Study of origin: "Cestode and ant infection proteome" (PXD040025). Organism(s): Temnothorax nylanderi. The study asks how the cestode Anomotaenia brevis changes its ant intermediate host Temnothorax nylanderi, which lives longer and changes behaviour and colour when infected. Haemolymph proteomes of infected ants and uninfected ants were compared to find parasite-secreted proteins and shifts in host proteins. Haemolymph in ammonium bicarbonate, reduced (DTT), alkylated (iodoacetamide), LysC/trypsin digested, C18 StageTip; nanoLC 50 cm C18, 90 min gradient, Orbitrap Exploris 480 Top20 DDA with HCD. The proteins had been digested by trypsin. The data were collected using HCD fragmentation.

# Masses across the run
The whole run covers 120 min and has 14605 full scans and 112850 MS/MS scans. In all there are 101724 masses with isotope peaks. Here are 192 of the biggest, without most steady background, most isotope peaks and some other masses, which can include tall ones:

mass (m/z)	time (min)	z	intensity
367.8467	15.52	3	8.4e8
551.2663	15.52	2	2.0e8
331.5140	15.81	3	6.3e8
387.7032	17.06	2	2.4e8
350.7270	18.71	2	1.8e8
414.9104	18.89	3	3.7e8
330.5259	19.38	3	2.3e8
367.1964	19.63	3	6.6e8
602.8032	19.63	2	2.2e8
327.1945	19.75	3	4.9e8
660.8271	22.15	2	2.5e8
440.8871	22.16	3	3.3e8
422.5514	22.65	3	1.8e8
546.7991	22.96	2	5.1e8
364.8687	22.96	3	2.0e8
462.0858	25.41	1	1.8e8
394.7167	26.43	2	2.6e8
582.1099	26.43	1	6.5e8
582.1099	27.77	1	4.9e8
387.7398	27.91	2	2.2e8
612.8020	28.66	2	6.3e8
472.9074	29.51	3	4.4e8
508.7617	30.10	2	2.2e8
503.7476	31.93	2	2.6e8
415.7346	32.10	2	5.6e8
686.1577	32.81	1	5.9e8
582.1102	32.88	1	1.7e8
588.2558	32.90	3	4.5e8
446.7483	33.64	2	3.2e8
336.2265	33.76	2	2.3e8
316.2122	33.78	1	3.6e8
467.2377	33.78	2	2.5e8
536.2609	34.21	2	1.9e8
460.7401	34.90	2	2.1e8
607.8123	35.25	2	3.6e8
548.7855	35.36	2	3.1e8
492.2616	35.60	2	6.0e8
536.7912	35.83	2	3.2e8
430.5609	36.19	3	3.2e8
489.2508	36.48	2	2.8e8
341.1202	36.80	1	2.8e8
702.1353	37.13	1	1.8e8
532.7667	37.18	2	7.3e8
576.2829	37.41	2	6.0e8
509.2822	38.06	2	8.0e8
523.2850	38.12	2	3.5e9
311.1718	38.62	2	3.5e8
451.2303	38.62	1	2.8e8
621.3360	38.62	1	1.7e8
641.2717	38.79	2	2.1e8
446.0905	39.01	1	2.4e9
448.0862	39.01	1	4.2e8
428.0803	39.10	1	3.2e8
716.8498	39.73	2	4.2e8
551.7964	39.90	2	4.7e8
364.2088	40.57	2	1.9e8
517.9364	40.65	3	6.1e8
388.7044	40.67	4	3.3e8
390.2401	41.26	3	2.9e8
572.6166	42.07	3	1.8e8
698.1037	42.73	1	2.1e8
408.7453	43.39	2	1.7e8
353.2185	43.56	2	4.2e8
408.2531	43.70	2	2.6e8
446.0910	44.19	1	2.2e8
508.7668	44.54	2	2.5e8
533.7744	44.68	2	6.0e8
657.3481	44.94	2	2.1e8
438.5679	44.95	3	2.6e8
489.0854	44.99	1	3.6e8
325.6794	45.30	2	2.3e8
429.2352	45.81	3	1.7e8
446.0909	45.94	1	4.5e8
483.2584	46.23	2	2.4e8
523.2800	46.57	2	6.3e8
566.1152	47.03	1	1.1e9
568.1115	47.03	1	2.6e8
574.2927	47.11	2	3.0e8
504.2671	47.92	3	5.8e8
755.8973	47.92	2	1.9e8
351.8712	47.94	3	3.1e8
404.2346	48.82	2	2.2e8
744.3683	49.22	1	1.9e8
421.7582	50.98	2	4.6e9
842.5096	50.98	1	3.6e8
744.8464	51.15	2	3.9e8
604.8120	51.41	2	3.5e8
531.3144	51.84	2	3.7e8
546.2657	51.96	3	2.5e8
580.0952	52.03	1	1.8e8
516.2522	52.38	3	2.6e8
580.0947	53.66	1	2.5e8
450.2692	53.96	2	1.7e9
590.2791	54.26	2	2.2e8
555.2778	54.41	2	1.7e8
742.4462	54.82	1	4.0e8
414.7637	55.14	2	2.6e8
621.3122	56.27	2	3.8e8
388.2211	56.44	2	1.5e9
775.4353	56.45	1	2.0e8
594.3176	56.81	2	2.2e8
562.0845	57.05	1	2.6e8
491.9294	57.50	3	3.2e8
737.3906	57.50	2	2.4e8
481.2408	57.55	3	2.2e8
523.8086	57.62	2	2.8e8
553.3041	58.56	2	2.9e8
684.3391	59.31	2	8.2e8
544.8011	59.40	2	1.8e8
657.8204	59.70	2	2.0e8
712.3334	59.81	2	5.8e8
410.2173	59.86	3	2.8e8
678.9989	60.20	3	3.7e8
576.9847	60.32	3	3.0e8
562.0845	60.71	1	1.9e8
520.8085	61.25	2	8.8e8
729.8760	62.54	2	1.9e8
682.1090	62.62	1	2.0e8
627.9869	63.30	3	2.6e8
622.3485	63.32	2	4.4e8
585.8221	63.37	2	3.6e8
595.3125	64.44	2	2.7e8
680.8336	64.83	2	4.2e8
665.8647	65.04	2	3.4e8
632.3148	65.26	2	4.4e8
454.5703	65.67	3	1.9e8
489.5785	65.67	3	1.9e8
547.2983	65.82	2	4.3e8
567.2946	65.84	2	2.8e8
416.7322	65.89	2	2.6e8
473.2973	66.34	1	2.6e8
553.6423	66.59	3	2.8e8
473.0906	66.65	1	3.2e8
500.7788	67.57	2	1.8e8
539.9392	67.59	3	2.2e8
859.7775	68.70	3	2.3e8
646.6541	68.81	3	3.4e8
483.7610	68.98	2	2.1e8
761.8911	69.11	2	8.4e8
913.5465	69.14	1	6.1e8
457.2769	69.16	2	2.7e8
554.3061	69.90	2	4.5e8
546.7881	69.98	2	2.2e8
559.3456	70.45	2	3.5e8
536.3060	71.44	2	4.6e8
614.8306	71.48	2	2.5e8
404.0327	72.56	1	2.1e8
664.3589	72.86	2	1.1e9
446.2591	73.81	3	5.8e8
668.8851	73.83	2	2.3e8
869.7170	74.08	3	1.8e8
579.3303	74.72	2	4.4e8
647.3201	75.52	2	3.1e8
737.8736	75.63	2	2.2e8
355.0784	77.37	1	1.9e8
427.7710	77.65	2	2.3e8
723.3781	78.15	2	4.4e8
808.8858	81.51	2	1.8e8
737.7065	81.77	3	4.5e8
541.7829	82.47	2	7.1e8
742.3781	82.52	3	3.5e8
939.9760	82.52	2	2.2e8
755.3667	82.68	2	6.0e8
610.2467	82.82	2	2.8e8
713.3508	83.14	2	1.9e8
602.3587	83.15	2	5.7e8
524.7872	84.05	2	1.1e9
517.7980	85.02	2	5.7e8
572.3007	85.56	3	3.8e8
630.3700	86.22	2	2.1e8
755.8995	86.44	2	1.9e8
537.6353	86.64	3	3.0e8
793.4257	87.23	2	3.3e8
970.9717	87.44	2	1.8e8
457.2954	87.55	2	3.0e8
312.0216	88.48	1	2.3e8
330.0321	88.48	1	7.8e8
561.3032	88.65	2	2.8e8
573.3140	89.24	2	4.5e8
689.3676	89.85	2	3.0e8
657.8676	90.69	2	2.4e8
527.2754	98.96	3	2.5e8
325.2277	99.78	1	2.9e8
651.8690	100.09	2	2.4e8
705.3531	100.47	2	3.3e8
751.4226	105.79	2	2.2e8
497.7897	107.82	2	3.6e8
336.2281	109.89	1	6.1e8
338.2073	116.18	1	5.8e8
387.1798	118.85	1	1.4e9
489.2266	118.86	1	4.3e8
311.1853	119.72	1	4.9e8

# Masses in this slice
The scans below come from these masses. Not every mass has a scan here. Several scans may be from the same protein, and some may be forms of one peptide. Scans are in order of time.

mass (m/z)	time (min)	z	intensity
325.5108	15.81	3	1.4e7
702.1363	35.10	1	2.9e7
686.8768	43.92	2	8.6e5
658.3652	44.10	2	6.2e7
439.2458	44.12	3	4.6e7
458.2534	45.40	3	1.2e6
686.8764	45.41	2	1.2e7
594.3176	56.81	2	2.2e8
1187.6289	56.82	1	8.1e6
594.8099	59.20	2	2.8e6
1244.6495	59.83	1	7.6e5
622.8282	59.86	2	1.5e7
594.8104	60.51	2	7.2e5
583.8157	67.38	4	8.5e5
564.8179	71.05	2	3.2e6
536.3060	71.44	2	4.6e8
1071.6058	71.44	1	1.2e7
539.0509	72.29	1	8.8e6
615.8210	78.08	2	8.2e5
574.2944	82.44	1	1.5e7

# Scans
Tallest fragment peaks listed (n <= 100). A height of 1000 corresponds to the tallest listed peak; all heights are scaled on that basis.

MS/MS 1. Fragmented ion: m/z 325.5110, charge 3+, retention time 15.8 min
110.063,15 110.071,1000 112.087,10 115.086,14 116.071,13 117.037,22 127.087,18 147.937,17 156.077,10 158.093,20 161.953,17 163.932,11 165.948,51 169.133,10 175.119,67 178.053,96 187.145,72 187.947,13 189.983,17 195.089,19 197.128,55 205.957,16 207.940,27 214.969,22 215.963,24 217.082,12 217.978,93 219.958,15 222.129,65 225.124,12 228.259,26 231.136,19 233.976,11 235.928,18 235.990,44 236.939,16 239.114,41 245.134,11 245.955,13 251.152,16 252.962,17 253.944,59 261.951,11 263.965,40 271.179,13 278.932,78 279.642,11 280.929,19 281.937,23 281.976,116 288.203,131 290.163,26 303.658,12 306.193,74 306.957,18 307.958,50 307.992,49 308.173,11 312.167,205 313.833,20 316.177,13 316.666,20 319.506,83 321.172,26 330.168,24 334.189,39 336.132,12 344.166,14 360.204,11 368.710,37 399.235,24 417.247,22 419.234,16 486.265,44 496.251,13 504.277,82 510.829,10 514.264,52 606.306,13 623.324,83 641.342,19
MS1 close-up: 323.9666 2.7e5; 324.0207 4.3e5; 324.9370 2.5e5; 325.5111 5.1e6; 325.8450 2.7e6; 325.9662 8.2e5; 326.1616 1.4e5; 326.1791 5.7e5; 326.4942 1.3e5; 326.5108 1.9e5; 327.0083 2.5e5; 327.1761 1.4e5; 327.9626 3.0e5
Peak annotations: none
Call: unidentified

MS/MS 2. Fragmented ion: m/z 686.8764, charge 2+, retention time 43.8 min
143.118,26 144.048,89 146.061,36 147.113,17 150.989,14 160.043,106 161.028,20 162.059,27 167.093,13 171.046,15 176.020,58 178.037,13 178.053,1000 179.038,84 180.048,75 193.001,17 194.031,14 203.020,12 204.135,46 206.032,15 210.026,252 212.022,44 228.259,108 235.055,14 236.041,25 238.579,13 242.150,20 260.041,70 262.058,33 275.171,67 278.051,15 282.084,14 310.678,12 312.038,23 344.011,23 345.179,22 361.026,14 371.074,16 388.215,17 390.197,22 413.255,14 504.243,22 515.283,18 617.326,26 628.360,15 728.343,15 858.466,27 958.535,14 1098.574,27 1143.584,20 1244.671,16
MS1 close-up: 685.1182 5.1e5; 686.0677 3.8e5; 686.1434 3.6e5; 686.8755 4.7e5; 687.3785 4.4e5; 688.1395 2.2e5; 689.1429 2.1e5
Peak annotations: none
Call: no peptide assigned

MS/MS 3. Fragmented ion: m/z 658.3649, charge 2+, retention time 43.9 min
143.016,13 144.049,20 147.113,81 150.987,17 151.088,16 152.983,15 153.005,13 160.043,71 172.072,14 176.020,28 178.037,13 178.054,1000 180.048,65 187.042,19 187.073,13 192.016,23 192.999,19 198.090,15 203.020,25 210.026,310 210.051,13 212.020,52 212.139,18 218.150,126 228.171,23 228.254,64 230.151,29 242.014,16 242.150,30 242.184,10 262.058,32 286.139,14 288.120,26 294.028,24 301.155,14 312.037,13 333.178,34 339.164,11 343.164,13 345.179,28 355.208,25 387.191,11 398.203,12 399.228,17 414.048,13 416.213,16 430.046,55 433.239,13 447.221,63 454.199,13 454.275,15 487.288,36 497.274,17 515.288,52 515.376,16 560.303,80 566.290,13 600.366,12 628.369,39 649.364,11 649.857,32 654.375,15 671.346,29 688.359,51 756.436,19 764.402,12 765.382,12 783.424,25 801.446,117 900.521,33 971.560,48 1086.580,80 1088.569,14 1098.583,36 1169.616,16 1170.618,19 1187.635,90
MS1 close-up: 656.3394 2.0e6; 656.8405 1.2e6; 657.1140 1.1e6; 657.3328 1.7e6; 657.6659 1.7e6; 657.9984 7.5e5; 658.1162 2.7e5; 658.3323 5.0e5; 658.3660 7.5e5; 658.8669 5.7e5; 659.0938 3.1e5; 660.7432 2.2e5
Peak annotations: y1 = 147.113; y2 = 218.150; y3 = 333.178; y4 = 447.221; y5 = 560.303; y6 = 688.359; y7 = 801.446; y8 = 900.521; y9 = 971.560; y10 = 1086.580; y11 = 1187.635; b2 = 230.151; b3 = 345.179; b4 = 416.213; b5 = 515.288; b6 = 628.369; b7 = 756.436; b10 = 1098.583; b11 = 1169.616; y6-NH3 = 671.346; y7-H2O = 783.424; y11-NH3 = 1170.618; b2-H2O = 212.139; b4-H2O = 398.203; b5-H2O = 497.274; a5 = 487.288; p-H2O++ = 649.364; p-NH3++ = 649.857; int DAV = 286.139; int TDA = 288.120; int LND = 343.164; int TDAV = 387.191; int DAVL = 399.228
Call: KTDAVLQLNDAK
Estimated probability: 0.99
Other possibilities: nothing close
Protein: Apolipophorins (DBV15_00558, A0A4S2KSG0, Temnothorax longispinosus)

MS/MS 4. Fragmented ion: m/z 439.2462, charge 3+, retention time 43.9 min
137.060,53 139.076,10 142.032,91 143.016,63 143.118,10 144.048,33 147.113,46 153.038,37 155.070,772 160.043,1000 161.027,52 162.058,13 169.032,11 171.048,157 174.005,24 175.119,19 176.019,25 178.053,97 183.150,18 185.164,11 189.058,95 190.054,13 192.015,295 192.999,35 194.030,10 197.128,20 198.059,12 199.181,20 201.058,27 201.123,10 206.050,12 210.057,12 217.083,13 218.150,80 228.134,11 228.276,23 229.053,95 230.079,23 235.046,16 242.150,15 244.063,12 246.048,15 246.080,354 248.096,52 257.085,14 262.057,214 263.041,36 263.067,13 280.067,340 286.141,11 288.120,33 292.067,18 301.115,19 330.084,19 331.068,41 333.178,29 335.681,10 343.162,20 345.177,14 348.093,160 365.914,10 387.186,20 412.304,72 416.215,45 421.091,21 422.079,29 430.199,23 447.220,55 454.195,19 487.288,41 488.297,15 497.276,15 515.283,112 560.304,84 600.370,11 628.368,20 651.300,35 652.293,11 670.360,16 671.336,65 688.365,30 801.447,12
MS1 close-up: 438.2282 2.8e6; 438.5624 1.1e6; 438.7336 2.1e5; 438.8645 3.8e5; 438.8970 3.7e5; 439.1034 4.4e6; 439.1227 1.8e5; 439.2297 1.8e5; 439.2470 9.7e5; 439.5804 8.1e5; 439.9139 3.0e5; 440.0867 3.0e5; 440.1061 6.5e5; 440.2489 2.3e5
Same neutral mass as scan 3, in a different charge state and at about the same time. Recurring here: scan 3's b6, y1, y2, y3, y4, y5, y6 and y7.
Peak annotations: y1 = 147.113; y2 = 218.150; y3 = 333.178; y4 = 447.220; y5 = 560.304; y6 = 688.365; y7 = 801.447; b3 = 345.177; b4 = 416.215; b5 = 515.283; b6 = 628.368; y2-NH3 = 201.123; y6-NH3 = 671.336; y6-H2O++ = 335.681; b5-H2O = 497.276; a5 = 487.288; a6 = 600.370
Call: KTDAVLQLNDAK
Estimated probability: 0.90
Other possibilities: nothing close
Protein: Apolipophorins (DBV15_00558, A0A4S2KSG0, Temnothorax longispinosus)

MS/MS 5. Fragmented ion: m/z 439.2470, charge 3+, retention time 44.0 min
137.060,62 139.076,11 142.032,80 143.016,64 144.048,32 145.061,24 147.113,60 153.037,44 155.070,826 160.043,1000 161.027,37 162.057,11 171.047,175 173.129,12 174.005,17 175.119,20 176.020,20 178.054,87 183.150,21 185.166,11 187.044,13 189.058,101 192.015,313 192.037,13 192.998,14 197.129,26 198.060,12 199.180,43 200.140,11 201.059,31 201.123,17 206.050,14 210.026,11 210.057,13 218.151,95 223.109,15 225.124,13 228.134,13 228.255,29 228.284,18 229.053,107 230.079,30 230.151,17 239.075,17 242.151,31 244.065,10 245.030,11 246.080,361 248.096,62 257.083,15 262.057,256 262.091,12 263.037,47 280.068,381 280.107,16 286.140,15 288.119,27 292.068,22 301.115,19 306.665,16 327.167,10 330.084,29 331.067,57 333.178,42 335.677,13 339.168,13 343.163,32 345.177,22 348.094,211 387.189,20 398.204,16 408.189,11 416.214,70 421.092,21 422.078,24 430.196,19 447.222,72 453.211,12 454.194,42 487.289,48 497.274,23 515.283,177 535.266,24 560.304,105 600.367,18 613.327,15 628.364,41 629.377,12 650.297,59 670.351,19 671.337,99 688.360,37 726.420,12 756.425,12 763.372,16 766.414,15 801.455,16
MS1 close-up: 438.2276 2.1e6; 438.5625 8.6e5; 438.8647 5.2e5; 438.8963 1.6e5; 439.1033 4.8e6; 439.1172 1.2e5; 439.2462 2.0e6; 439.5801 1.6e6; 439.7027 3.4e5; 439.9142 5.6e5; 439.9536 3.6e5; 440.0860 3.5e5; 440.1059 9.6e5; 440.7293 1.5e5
The same precursor as scan 4 and at about the same time. Shared peaks include that scan's b6, y1, y2, y3, y4, y5, y6 and y7.
Peak annotations: y1 = 147.113; y2 = 218.151; y3 = 333.178; y4 = 447.222; y5 = 560.304; y6 = 688.360; y7 = 801.455; b2 = 230.151; b3 = 345.177; b4 = 416.214; b5 = 515.283; b6 = 628.364; b7 = 756.425; y2-H2O = 200.140; y2-NH3 = 201.123; y4-NH3 = 430.196; y6-H2O = 670.351; y6-NH3 = 671.337; y6-H2O++ = 335.677; b3-H2O = 327.167; b4-H2O = 398.204; b5-H2O = 497.274; a5 = 487.289
Call: KTDAVLQLNDAK
Estimated probability: 0.98
Other possibilities: nothing close
Protein: Apolipophorins (DBV15_00558, A0A4S2KSG0, Temnothorax longispinosus)

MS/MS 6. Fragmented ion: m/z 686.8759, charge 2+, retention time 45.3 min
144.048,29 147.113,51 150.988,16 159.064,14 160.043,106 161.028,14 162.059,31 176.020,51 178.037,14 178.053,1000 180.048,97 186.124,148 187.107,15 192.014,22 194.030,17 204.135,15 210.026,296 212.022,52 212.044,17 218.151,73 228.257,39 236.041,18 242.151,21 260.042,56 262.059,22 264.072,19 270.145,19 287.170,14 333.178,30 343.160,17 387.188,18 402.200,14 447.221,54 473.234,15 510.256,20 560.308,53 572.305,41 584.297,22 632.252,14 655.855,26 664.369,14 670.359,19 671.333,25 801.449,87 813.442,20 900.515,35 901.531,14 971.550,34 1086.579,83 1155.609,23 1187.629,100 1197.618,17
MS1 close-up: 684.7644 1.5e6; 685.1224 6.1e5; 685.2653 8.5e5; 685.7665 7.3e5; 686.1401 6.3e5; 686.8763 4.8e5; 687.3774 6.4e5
Compared with scan 5, this peptide measures about 57.02 Da heavier. Shared peaks include scan 5's y1, y2, y3, y4, y5 and y7. Moved by the same mass: scan 5's b2 to 287.170, b3 to 402.200, b4 to 473.234, b5 to 572.305, b7 to 813.442.
Peak annotations: y1 = 147.113; y2 = 218.151; y3 = 333.178; y4 = 447.221; y5 = 560.308; y7 = 801.449; y8 = 900.515; y9 = 971.550; y10 = 1086.579; y11 = 1187.629; b1 = 186.124; b2 = 287.170; b3 = 402.200; b4 = 473.234; b5 = 572.305; b7 = 813.442; b10 = 1155.609; y6-H2O = 670.359; y6-NH3 = 671.333; b2-NH3 = 270.145; int LND = 343.160; int TDAV = 387.188
Call: [+57.0215]-KTDAVLQLNDAK
Estimated probability: 0.80
Other possibilities: K[+57.0215]TDAVLQLNDAK [0.10]
These differ only in where the modification sits.
Protein: Apolipophorins (DBV15_00558, A0A4S2KSG0, Temnothorax longispinosus)

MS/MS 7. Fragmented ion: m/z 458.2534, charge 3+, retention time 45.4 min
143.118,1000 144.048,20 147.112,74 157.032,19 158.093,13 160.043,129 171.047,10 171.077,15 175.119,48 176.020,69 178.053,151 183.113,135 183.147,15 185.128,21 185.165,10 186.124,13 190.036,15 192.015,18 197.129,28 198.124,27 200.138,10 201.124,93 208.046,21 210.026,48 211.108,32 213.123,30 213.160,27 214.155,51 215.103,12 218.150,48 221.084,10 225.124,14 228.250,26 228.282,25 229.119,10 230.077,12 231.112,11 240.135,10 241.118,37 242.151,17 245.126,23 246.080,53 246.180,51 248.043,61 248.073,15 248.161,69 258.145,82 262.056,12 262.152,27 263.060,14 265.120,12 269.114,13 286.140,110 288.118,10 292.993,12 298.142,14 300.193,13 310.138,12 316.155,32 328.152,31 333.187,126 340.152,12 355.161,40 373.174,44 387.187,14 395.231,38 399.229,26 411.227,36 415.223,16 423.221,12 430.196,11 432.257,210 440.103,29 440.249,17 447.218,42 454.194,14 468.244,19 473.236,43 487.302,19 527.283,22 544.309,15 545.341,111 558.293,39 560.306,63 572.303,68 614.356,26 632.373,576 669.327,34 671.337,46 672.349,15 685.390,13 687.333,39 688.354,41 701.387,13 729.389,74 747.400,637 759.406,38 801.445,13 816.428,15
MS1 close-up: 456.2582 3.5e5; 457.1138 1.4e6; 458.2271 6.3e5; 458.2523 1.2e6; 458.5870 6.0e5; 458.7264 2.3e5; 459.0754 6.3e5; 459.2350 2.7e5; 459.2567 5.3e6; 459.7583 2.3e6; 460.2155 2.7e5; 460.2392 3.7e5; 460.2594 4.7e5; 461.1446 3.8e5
Peak annotations: y1 = 147.112; y2 = 218.150; y4 = 447.218; y5 = 560.306; y6 = 688.354; y7 = 801.445; b1 = 186.124; b4 = 473.236; b5 = 572.303; b6 = 685.390; y2-H2O = 200.138; y2-NH3 = 201.124; y3-NH3 = 316.155; y4-NH3 = 430.196; y6-NH3 = 671.337; a5 = 544.309
Call: [+57.0215]-KTDAVLQLNDAK
Estimated probability: 0.35
Other possibilities: anything else [0.65]
Protein: Apolipophorins (DBV15_00558, A0A4S2KSG0, Temnothorax longispinosus), if the peptide is right

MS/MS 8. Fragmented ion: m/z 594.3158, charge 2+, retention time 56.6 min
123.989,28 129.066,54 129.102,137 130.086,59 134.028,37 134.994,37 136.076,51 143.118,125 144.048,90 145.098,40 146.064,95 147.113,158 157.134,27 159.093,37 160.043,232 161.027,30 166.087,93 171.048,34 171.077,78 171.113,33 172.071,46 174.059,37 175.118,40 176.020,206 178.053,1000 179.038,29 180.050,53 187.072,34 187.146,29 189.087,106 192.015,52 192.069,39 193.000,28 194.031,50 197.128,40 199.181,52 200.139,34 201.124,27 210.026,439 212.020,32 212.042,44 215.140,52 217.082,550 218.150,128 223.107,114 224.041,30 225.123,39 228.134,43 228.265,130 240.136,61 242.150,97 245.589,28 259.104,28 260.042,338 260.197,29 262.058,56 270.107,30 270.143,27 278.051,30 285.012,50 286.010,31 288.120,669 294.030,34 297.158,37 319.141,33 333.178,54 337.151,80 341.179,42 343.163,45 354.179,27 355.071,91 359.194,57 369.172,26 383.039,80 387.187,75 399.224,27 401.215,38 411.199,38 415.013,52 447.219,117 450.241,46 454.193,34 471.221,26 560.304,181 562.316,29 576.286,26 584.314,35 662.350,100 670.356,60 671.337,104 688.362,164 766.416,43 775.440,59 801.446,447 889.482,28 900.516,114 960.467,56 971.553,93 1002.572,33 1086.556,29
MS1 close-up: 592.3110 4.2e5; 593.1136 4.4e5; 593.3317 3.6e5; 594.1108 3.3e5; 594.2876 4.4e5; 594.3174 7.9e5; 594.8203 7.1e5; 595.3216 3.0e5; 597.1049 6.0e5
Against scan 3, this peptide measures about 128.10 Da lighter. The peaks in common include scan 3's y2, y3, y4, y5, y6, y7, y8 and y9. Shifted by that mass: scan 3's b3 to 217.082 (b2 here), b4 to 288.120 (b3 here), b5 to 387.187 (b4 here).
Peak annotations: y1 = 147.113; y2 = 218.150; y3 = 333.178; y4 = 447.219; y5 = 560.304; y6 = 688.362; y7 = 801.446; y8 = 900.516; y9 = 971.553; b2 = 217.082; b3 = 288.120; b4 = 387.187; y1-H2O = 129.102; y1-NH3 = 130.086; y2-H2O = 200.139; y2-NH3 = 201.124; y6-H2O = 670.356; y6-NH3 = 671.337; b3-H2O = 270.107; a2 = 189.087; a4 = 359.194; int LND = 343.163; int DAVL = 399.224; int QLND = 471.221
Call: TDAVLQLNDAK
Estimated probability: 0.99
Other possibilities: nothing close
Protein: Apolipophorins (DBV15_00558, A0A4S2KSG0, Temnothorax longispinosus)

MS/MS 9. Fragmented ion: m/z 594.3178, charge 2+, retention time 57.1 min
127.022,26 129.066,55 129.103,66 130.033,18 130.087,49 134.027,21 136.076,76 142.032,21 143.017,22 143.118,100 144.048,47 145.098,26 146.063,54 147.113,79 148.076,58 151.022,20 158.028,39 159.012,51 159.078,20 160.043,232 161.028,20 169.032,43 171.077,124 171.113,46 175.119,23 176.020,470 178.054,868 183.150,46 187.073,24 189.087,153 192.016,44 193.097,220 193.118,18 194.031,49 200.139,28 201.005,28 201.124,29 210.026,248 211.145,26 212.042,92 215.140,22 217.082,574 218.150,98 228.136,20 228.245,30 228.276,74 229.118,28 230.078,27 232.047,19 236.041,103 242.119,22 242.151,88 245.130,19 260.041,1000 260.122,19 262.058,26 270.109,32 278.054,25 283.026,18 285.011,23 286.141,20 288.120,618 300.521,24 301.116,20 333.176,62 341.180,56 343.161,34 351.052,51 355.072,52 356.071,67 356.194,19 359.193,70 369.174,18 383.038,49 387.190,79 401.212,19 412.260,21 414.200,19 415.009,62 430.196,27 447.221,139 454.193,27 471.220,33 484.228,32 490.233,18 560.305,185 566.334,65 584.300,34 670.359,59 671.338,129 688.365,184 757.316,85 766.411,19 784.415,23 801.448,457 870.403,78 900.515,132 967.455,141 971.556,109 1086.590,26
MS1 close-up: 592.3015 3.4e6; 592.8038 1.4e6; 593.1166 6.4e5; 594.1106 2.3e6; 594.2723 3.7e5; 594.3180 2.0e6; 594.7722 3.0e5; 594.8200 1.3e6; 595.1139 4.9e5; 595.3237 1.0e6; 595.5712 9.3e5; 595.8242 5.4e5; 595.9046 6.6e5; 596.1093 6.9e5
The same precursor as scan 8. Shared peaks include scan 8's y2, y3, y4, y5, y6, y7, y8 and y9.
Peak annotations: y1 = 147.113; y2 = 218.150; y3 = 333.176; y4 = 447.221; y5 = 560.305; y6 = 688.365; y7 = 801.448; y8 = 900.515; y9 = 971.556; y10 = 1086.590; b2 = 217.082; b3 = 288.120; b4 = 387.190; y1-H2O = 129.103; y1-NH3 = 130.087; y2-H2O = 200.139; y2-NH3 = 201.124; y4-NH3 = 430.196; y6-H2O = 670.359; y6-NH3 = 671.338; y7-NH3 = 784.415; b3-H2O = 270.109; b4-H2O = 369.174; a2 = 189.087; a3 = 260.122; a4 = 359.193; int DAV = 286.141; int NDA = 301.116; int LND = 343.161; int QLN = 356.194; int AVLQ = 412.260; int LNDA = 414.200; int QLND = 471.220
Call: TDAVLQLNDAK
Estimated probability: 0.99
Other possibilities: nothing close
Protein: Apolipophorins (DBV15_00558, A0A4S2KSG0, Temnothorax longispinosus)

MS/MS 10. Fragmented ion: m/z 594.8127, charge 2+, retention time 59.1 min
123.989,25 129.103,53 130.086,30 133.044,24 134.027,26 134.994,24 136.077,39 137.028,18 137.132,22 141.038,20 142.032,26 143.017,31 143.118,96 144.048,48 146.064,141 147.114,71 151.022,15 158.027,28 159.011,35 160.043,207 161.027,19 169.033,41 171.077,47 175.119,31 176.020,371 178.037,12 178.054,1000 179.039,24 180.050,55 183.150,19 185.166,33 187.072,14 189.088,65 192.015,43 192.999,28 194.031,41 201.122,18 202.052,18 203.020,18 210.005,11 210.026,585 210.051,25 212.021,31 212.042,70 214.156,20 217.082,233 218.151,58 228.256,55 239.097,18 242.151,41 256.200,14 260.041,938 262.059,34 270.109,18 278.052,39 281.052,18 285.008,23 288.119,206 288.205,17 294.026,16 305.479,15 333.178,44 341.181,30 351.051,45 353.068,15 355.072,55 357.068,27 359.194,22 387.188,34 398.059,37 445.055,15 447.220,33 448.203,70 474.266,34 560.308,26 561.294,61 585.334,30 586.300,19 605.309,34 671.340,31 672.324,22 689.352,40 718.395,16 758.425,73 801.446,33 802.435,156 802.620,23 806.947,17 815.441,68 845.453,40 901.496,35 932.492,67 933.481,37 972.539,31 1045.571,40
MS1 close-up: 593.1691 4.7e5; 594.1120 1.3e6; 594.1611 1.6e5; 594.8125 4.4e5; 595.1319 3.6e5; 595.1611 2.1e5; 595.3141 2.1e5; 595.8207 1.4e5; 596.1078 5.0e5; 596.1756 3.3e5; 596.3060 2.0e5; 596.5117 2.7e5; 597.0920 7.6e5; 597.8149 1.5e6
Against scan 9, this peptide measures about 0.99 Da heavier. Shared peaks include scan 9's b2, b3, b4, y1, y2 and y3. Shifted by that mass: scan 9's y4 to 448.203, y5 to 561.294, y6 to 689.352, y7 to 802.435, y8 to 901.496.
Peak annotations: y1 = 147.114; y2 = 218.151; y3 = 333.178; y4 = 448.203; y5 = 561.294; y6 = 689.352; y7 = 802.435; y8 = 901.496; y9 = 972.539; b2 = 217.082; b3 = 288.119; b4 = 387.188; y1-H2O = 129.103; y1-NH3 = 130.086; y2-NH3 = 201.122; y6-H2O = 671.340; y6-NH3 = 672.324; b3-H2O = 270.109; a2 = 189.088; a4 = 359.194; p-NH3++ = 586.300
Call: TDAVLQLN[+0.9840]DAK
Estimated probability: 0.95
Other possibilities: nothing close
Protein: Apolipophorins (DBV15_00558, A0A4S2KSG0, Temnothorax longispinosus)

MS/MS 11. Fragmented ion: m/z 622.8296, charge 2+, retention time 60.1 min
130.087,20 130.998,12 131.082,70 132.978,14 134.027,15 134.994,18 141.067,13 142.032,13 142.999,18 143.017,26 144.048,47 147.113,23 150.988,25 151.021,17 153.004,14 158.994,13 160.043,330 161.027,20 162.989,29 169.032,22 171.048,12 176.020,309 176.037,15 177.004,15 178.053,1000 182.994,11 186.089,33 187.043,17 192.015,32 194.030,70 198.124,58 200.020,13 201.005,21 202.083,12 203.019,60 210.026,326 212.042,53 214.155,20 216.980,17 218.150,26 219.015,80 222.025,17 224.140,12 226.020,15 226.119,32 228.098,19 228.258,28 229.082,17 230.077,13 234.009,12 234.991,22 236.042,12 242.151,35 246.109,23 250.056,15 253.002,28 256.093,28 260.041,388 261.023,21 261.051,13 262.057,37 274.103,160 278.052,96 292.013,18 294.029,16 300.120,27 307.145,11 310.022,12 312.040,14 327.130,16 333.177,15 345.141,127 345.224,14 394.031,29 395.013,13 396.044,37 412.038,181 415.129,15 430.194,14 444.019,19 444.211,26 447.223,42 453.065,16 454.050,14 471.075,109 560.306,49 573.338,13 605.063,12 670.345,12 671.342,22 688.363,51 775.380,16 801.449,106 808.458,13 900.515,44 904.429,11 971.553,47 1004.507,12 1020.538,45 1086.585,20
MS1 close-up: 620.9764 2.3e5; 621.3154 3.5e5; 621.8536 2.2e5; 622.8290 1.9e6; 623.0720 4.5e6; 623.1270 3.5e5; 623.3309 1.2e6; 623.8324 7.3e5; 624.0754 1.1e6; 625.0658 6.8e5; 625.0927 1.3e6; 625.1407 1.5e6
Relative to scan 9, the neutral mass is about 57.02 Da heavier. Shared peaks include that scan's y3, y4, y5, y6, y7, y8, y9 and y10. Shifted by that mass: scan 9's b2 to 274.103, b3 to 345.141, b4 to 444.211.
Peak annotations: y1 = 147.113; y2 = 218.150; y3 = 333.177; y4 = 447.223; y5 = 560.306; y6 = 688.363; y7 = 801.449; y8 = 900.515; y9 = 971.553; y10 = 1086.585; b2 = 274.103; b3 = 345.141; b4 = 444.211; y1-NH3 = 130.087; y4-NH3 = 430.194; y6-NH3 = 671.342; b2-H2O = 256.093; b3-H2O = 327.130; a1 = 131.082; a2 = 246.109
Call: [+57.0215]-TDAVLQLNDAK
Estimated probability: 0.85
Other possibilities: anything else [0.15]
Protein: Apolipophorins (DBV15_00558, A0A4S2KSG0, Temnothorax longispinosus)

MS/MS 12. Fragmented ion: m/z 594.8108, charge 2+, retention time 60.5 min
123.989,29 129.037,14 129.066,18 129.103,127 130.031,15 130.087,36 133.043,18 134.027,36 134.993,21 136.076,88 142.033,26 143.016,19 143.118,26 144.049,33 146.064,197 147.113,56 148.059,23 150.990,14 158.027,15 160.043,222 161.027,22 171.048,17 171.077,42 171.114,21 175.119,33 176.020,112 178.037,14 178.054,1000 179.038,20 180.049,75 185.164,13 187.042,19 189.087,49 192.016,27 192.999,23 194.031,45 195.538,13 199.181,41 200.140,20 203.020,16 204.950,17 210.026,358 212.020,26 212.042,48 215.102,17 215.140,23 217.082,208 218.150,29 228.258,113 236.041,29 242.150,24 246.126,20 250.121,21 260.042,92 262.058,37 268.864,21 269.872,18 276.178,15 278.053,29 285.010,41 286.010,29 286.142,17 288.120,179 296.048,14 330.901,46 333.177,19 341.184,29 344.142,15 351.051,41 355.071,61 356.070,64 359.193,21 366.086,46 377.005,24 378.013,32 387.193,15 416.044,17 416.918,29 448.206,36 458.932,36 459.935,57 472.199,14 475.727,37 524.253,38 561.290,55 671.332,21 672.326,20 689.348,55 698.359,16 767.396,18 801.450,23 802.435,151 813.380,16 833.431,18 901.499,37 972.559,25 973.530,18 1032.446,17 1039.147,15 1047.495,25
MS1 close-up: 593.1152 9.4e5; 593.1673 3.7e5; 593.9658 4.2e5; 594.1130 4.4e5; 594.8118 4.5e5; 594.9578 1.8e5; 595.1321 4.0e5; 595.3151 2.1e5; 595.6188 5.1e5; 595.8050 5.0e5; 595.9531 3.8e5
The same precursor as scan 10. The peaks in common include scan 10's y1, y2, y3, y4, y5, y6, y7 and y8.
Peak annotations: y1 = 147.113; y2 = 218.150; y3 = 333.177; y4 = 448.206; y5 = 561.290; y6 = 689.348; y7 = 802.435; y8 = 901.499; b2 = 217.082; b3 = 288.120; b4 = 387.193; y1-H2O = 129.103; y1-NH3 = 130.087; y2-H2O = 200.140; y6-H2O = 671.332; y6-NH3 = 672.326; a2 = 189.087; a4 = 359.193
Call: TDAVLQLN[+0.9840]DAK
Estimated probability: 0.99
Other possibilities: nothing close
Protein: Apolipophorins (DBV15_00558, A0A4S2KSG0, Temnothorax longispinosus)

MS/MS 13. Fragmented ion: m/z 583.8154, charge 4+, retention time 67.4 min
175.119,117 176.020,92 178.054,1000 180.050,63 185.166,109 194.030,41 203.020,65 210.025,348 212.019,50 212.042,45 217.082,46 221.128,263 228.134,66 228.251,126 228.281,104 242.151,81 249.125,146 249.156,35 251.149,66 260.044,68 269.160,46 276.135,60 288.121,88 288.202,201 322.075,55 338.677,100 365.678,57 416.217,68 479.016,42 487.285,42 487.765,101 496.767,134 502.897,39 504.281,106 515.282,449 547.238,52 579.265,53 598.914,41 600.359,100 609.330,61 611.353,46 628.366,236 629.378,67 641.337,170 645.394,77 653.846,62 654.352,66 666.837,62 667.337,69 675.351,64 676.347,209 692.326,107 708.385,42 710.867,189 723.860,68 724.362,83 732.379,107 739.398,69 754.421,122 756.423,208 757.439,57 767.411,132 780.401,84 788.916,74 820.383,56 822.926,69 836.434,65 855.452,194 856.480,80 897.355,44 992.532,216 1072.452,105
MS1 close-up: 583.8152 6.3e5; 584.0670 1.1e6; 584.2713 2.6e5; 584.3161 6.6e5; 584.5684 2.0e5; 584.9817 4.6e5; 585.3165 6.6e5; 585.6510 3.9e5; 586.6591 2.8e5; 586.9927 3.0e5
Relative to scan 5, this peptide measures about 1016.51 Da heavier. The peaks in common include that scan's b4, b5, b6 and b7.
Peak annotations: y1 = 175.119; y2 = 288.202; y4 = 504.281; y5 = 641.337; y6 = 754.421; y8 = 992.532; y8++ = 496.767; y11++ = 675.351; y12++ = 732.379; y13++ = 788.916; b4 = 416.217; b5 = 515.282; b6 = 628.366; b7 = 756.423; b13++ = 739.398; y8-H2O++ = 487.765; y10-NH3++ = 609.330; y11-NH3++ = 666.837; y12-NH3++ = 723.860; y13-NH3++ = 780.401; a5 = 487.285; int TDA = 288.121; y11-NH3++ iso1 = 667.337; y12-NH3++ iso1 = 724.362
Call: KTDAVLQLNDAK[+43.0058]HTLHSEIR
Estimated probability: 0.65
Other possibilities: anything else [0.35]
Protein: Apolipophorins (DBV15_00558, A0A4S2KSG0, Temnothorax longispinosus), if the peptide is right

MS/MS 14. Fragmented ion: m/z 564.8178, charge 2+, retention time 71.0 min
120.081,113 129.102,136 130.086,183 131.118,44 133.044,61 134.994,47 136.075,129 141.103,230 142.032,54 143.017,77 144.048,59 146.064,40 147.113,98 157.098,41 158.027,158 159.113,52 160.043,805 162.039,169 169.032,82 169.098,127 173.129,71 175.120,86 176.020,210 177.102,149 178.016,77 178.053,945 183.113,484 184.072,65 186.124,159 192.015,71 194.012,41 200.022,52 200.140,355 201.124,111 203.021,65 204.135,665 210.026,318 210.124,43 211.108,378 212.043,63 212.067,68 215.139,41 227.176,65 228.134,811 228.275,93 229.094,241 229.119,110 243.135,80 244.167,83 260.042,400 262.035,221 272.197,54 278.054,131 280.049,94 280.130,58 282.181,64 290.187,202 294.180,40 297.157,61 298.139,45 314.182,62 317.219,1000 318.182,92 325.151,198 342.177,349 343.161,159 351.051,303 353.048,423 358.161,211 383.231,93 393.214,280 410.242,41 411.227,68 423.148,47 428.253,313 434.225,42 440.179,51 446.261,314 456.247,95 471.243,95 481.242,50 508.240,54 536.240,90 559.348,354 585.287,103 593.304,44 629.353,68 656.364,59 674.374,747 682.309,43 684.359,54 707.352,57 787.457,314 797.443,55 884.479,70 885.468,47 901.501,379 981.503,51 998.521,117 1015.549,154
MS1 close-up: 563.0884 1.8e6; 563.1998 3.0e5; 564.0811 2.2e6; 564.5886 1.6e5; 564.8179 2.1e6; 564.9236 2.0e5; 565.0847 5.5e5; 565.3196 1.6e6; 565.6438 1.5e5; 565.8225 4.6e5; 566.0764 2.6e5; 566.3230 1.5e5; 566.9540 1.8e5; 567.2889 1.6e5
Peak annotations: y1 = 204.135; y2 = 317.219; y3 = 446.261; y4 = 559.348; y5 = 674.374; y6 = 787.457; y7 = 901.501; y8 = 1015.549; b2 = 228.134; b3 = 342.177; y1-H2O = 186.124; y3-H2O = 428.253; y5-H2O = 656.364; y7-NH3 = 884.479; y8-NH3 = 998.521; b2-H2O = 210.124; b2-NH3 = 211.108; b3-NH3 = 325.151; a2 = 200.140; a3 = 314.182; int NID = 343.161; int DLE = 358.161; int NIDL = 456.247; int IDLE = 471.243
Call: LNNIDLELK[+57.0215]
Estimated probability: 0.30
Other possibilities: LNNIDLE[+57.0215]LK [0.10]; anything else [0.60]
These differ only in where the modification sits.
Protein: Apolipophorins (DBV15_00558, A0A4S2KSG0, Temnothorax longispinosus), if the peptide is right

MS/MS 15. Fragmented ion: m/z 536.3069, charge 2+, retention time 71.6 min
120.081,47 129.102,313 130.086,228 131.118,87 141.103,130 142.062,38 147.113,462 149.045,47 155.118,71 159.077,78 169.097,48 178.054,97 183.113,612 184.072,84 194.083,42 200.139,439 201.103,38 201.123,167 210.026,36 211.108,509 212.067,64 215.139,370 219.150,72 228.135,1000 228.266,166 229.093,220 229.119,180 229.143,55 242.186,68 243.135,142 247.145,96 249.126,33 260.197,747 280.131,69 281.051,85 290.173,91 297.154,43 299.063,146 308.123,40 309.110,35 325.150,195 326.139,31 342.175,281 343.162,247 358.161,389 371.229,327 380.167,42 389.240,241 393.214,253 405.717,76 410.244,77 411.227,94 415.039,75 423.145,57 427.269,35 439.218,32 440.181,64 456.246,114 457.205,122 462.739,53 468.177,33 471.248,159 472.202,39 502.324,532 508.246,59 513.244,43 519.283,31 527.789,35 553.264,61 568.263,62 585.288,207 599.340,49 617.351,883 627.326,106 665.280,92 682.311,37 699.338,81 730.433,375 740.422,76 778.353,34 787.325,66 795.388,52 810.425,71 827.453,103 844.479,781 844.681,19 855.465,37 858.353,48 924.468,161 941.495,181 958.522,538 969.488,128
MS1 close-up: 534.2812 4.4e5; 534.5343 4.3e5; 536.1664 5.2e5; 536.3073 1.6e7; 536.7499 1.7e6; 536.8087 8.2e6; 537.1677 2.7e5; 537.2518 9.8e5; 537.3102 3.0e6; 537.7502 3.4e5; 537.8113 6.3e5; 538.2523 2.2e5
Peak annotations: y1 = 147.113; y2 = 260.197; y3 = 389.240; y4 = 502.324; y5 = 617.351; y6 = 730.433; y7 = 844.479; y8 = 958.522; b2 = 228.135; b3 = 342.175; y1-H2O = 129.102; y1-NH3 = 130.086; y2-H2O = 242.186; y3-H2O = 371.229; y5-H2O = 599.340; y7-NH3 = 827.453; y8-NH3 = 941.495; y8-NH3++ = 471.248; b2-NH3 = 211.108; b3-NH3 = 325.150; b5-NH3 = 553.264; b7-NH3 = 795.388; a2 = 200.139; p-NH3++ = 527.789; int ID-CO = 201.123; int LE-CO = 215.139; int NN = 229.093; int ID = 229.119; int LE = 243.135; int NID = 343.162; int DLE = 358.161; int NIDL = 456.246; int NNID = 457.205
Call: LNNIDLELK
Estimated probability: 0.99
Other possibilities: nothing close
Protein: Apolipophorins (DBV15_00558, A0A4S2KSG0, Temnothorax longispinosus)

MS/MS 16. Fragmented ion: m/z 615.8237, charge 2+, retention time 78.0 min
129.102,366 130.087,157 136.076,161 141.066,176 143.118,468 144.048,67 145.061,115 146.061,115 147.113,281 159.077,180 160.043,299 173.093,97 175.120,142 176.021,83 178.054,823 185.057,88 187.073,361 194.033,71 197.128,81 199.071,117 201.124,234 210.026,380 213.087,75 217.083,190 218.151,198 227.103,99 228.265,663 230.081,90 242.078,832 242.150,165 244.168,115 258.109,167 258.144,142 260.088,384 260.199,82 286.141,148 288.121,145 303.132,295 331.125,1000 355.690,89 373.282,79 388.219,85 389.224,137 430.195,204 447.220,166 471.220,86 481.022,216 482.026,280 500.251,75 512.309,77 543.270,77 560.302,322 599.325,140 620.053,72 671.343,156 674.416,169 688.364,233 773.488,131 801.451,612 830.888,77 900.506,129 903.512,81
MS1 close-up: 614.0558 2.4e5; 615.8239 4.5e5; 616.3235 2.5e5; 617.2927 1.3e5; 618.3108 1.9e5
Against scan 11, this peptide measures about 14.01 Da lighter. The peaks in common include scan 11's y1, y2, y4, y5, y6, y7 and y8. Moved by the same mass: scan 11's b2 to 260.088, b3 to 331.125, b4 to 430.195.
Peak annotations: y1 = 147.113; y2 = 218.151; y4 = 447.220; y5 = 560.302; y6 = 688.364; y7 = 801.451; y8 = 900.506; b1 = 145.061; b2 = 260.088; b3 = 331.125; b4 = 430.195; b5 = 543.270; b6 = 671.343; y1-H2O = 129.102; y1-NH3 = 130.087; y2-NH3 = 201.124; b2-H2O = 242.078; a3 = 303.132; int DA-CO = 159.077; int DA = 187.073; int LQ = 242.150; int DAV = 286.141; int QLND = 471.220
Call: [+43.0058]-TDAVLQLNDAK
Estimated probability: 0.90
Other possibilities: nothing close
Protein: Apolipophorins (DBV15_00558, A0A4S2KSG0, Temnothorax longispinosus)

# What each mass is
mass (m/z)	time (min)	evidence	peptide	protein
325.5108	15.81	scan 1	not assigned	-
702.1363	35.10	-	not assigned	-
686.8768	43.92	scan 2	not assigned	-
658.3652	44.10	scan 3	KTDAVLQLNDAK	Apolipophorins (A0A4S2KSG0)
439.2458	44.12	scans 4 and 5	KTDAVLQLNDAK	Apolipophorins (A0A4S2KSG0)
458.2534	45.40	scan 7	[+57.0215]-KTDAVLQLNDAK (only a guess)	Apolipophorins (A0A4S2KSG0), if the peptide is right
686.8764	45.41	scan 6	[+57.0215]-KTDAVLQLNDAK (site uncertain)	Apolipophorins (A0A4S2KSG0)
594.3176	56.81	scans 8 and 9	TDAVLQLNDAK	Apolipophorins (A0A4S2KSG0)
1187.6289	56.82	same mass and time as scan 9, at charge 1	TDAVLQLNDAK	Apolipophorins (A0A4S2KSG0)
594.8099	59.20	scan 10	TDAVLQLN[+0.9840]DAK	Apolipophorins (A0A4S2KSG0)
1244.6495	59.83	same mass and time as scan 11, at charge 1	[+57.0215]-TDAVLQLNDAK	Apolipophorins (A0A4S2KSG0)
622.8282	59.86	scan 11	[+57.0215]-TDAVLQLNDAK	Apolipophorins (A0A4S2KSG0)
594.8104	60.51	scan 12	TDAVLQLN[+0.9840]DAK	Apolipophorins (A0A4S2KSG0)
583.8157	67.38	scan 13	KTDAVLQLNDAK[+43.0058]HTLHSEIR (uncertain)	Apolipophorins (A0A4S2KSG0), if the peptide is right
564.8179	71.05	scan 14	LNNIDLELK[+57.0215] (only a guess)	Apolipophorins (A0A4S2KSG0), if the peptide is right
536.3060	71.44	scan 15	LNNIDLELK	Apolipophorins (A0A4S2KSG0)
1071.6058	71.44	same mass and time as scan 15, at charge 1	LNNIDLELK	Apolipophorins (A0A4S2KSG0)
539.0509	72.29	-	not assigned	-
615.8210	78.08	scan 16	[+43.0058]-TDAVLQLNDAK	Apolipophorins (A0A4S2KSG0)
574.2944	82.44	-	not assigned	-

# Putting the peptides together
- Scans 3, 4, 5, 6, 8, 9, 10, 11, 12, 15 and 16: 3 peptides of Apolipophorins (DBV15_00558, A0A4S2KSG0, Temnothorax longispinosus). These scans cover residues 1896-1904 and 1915-1926 of its 3437 residues. Scans 7, 13 and 14 may belong here too.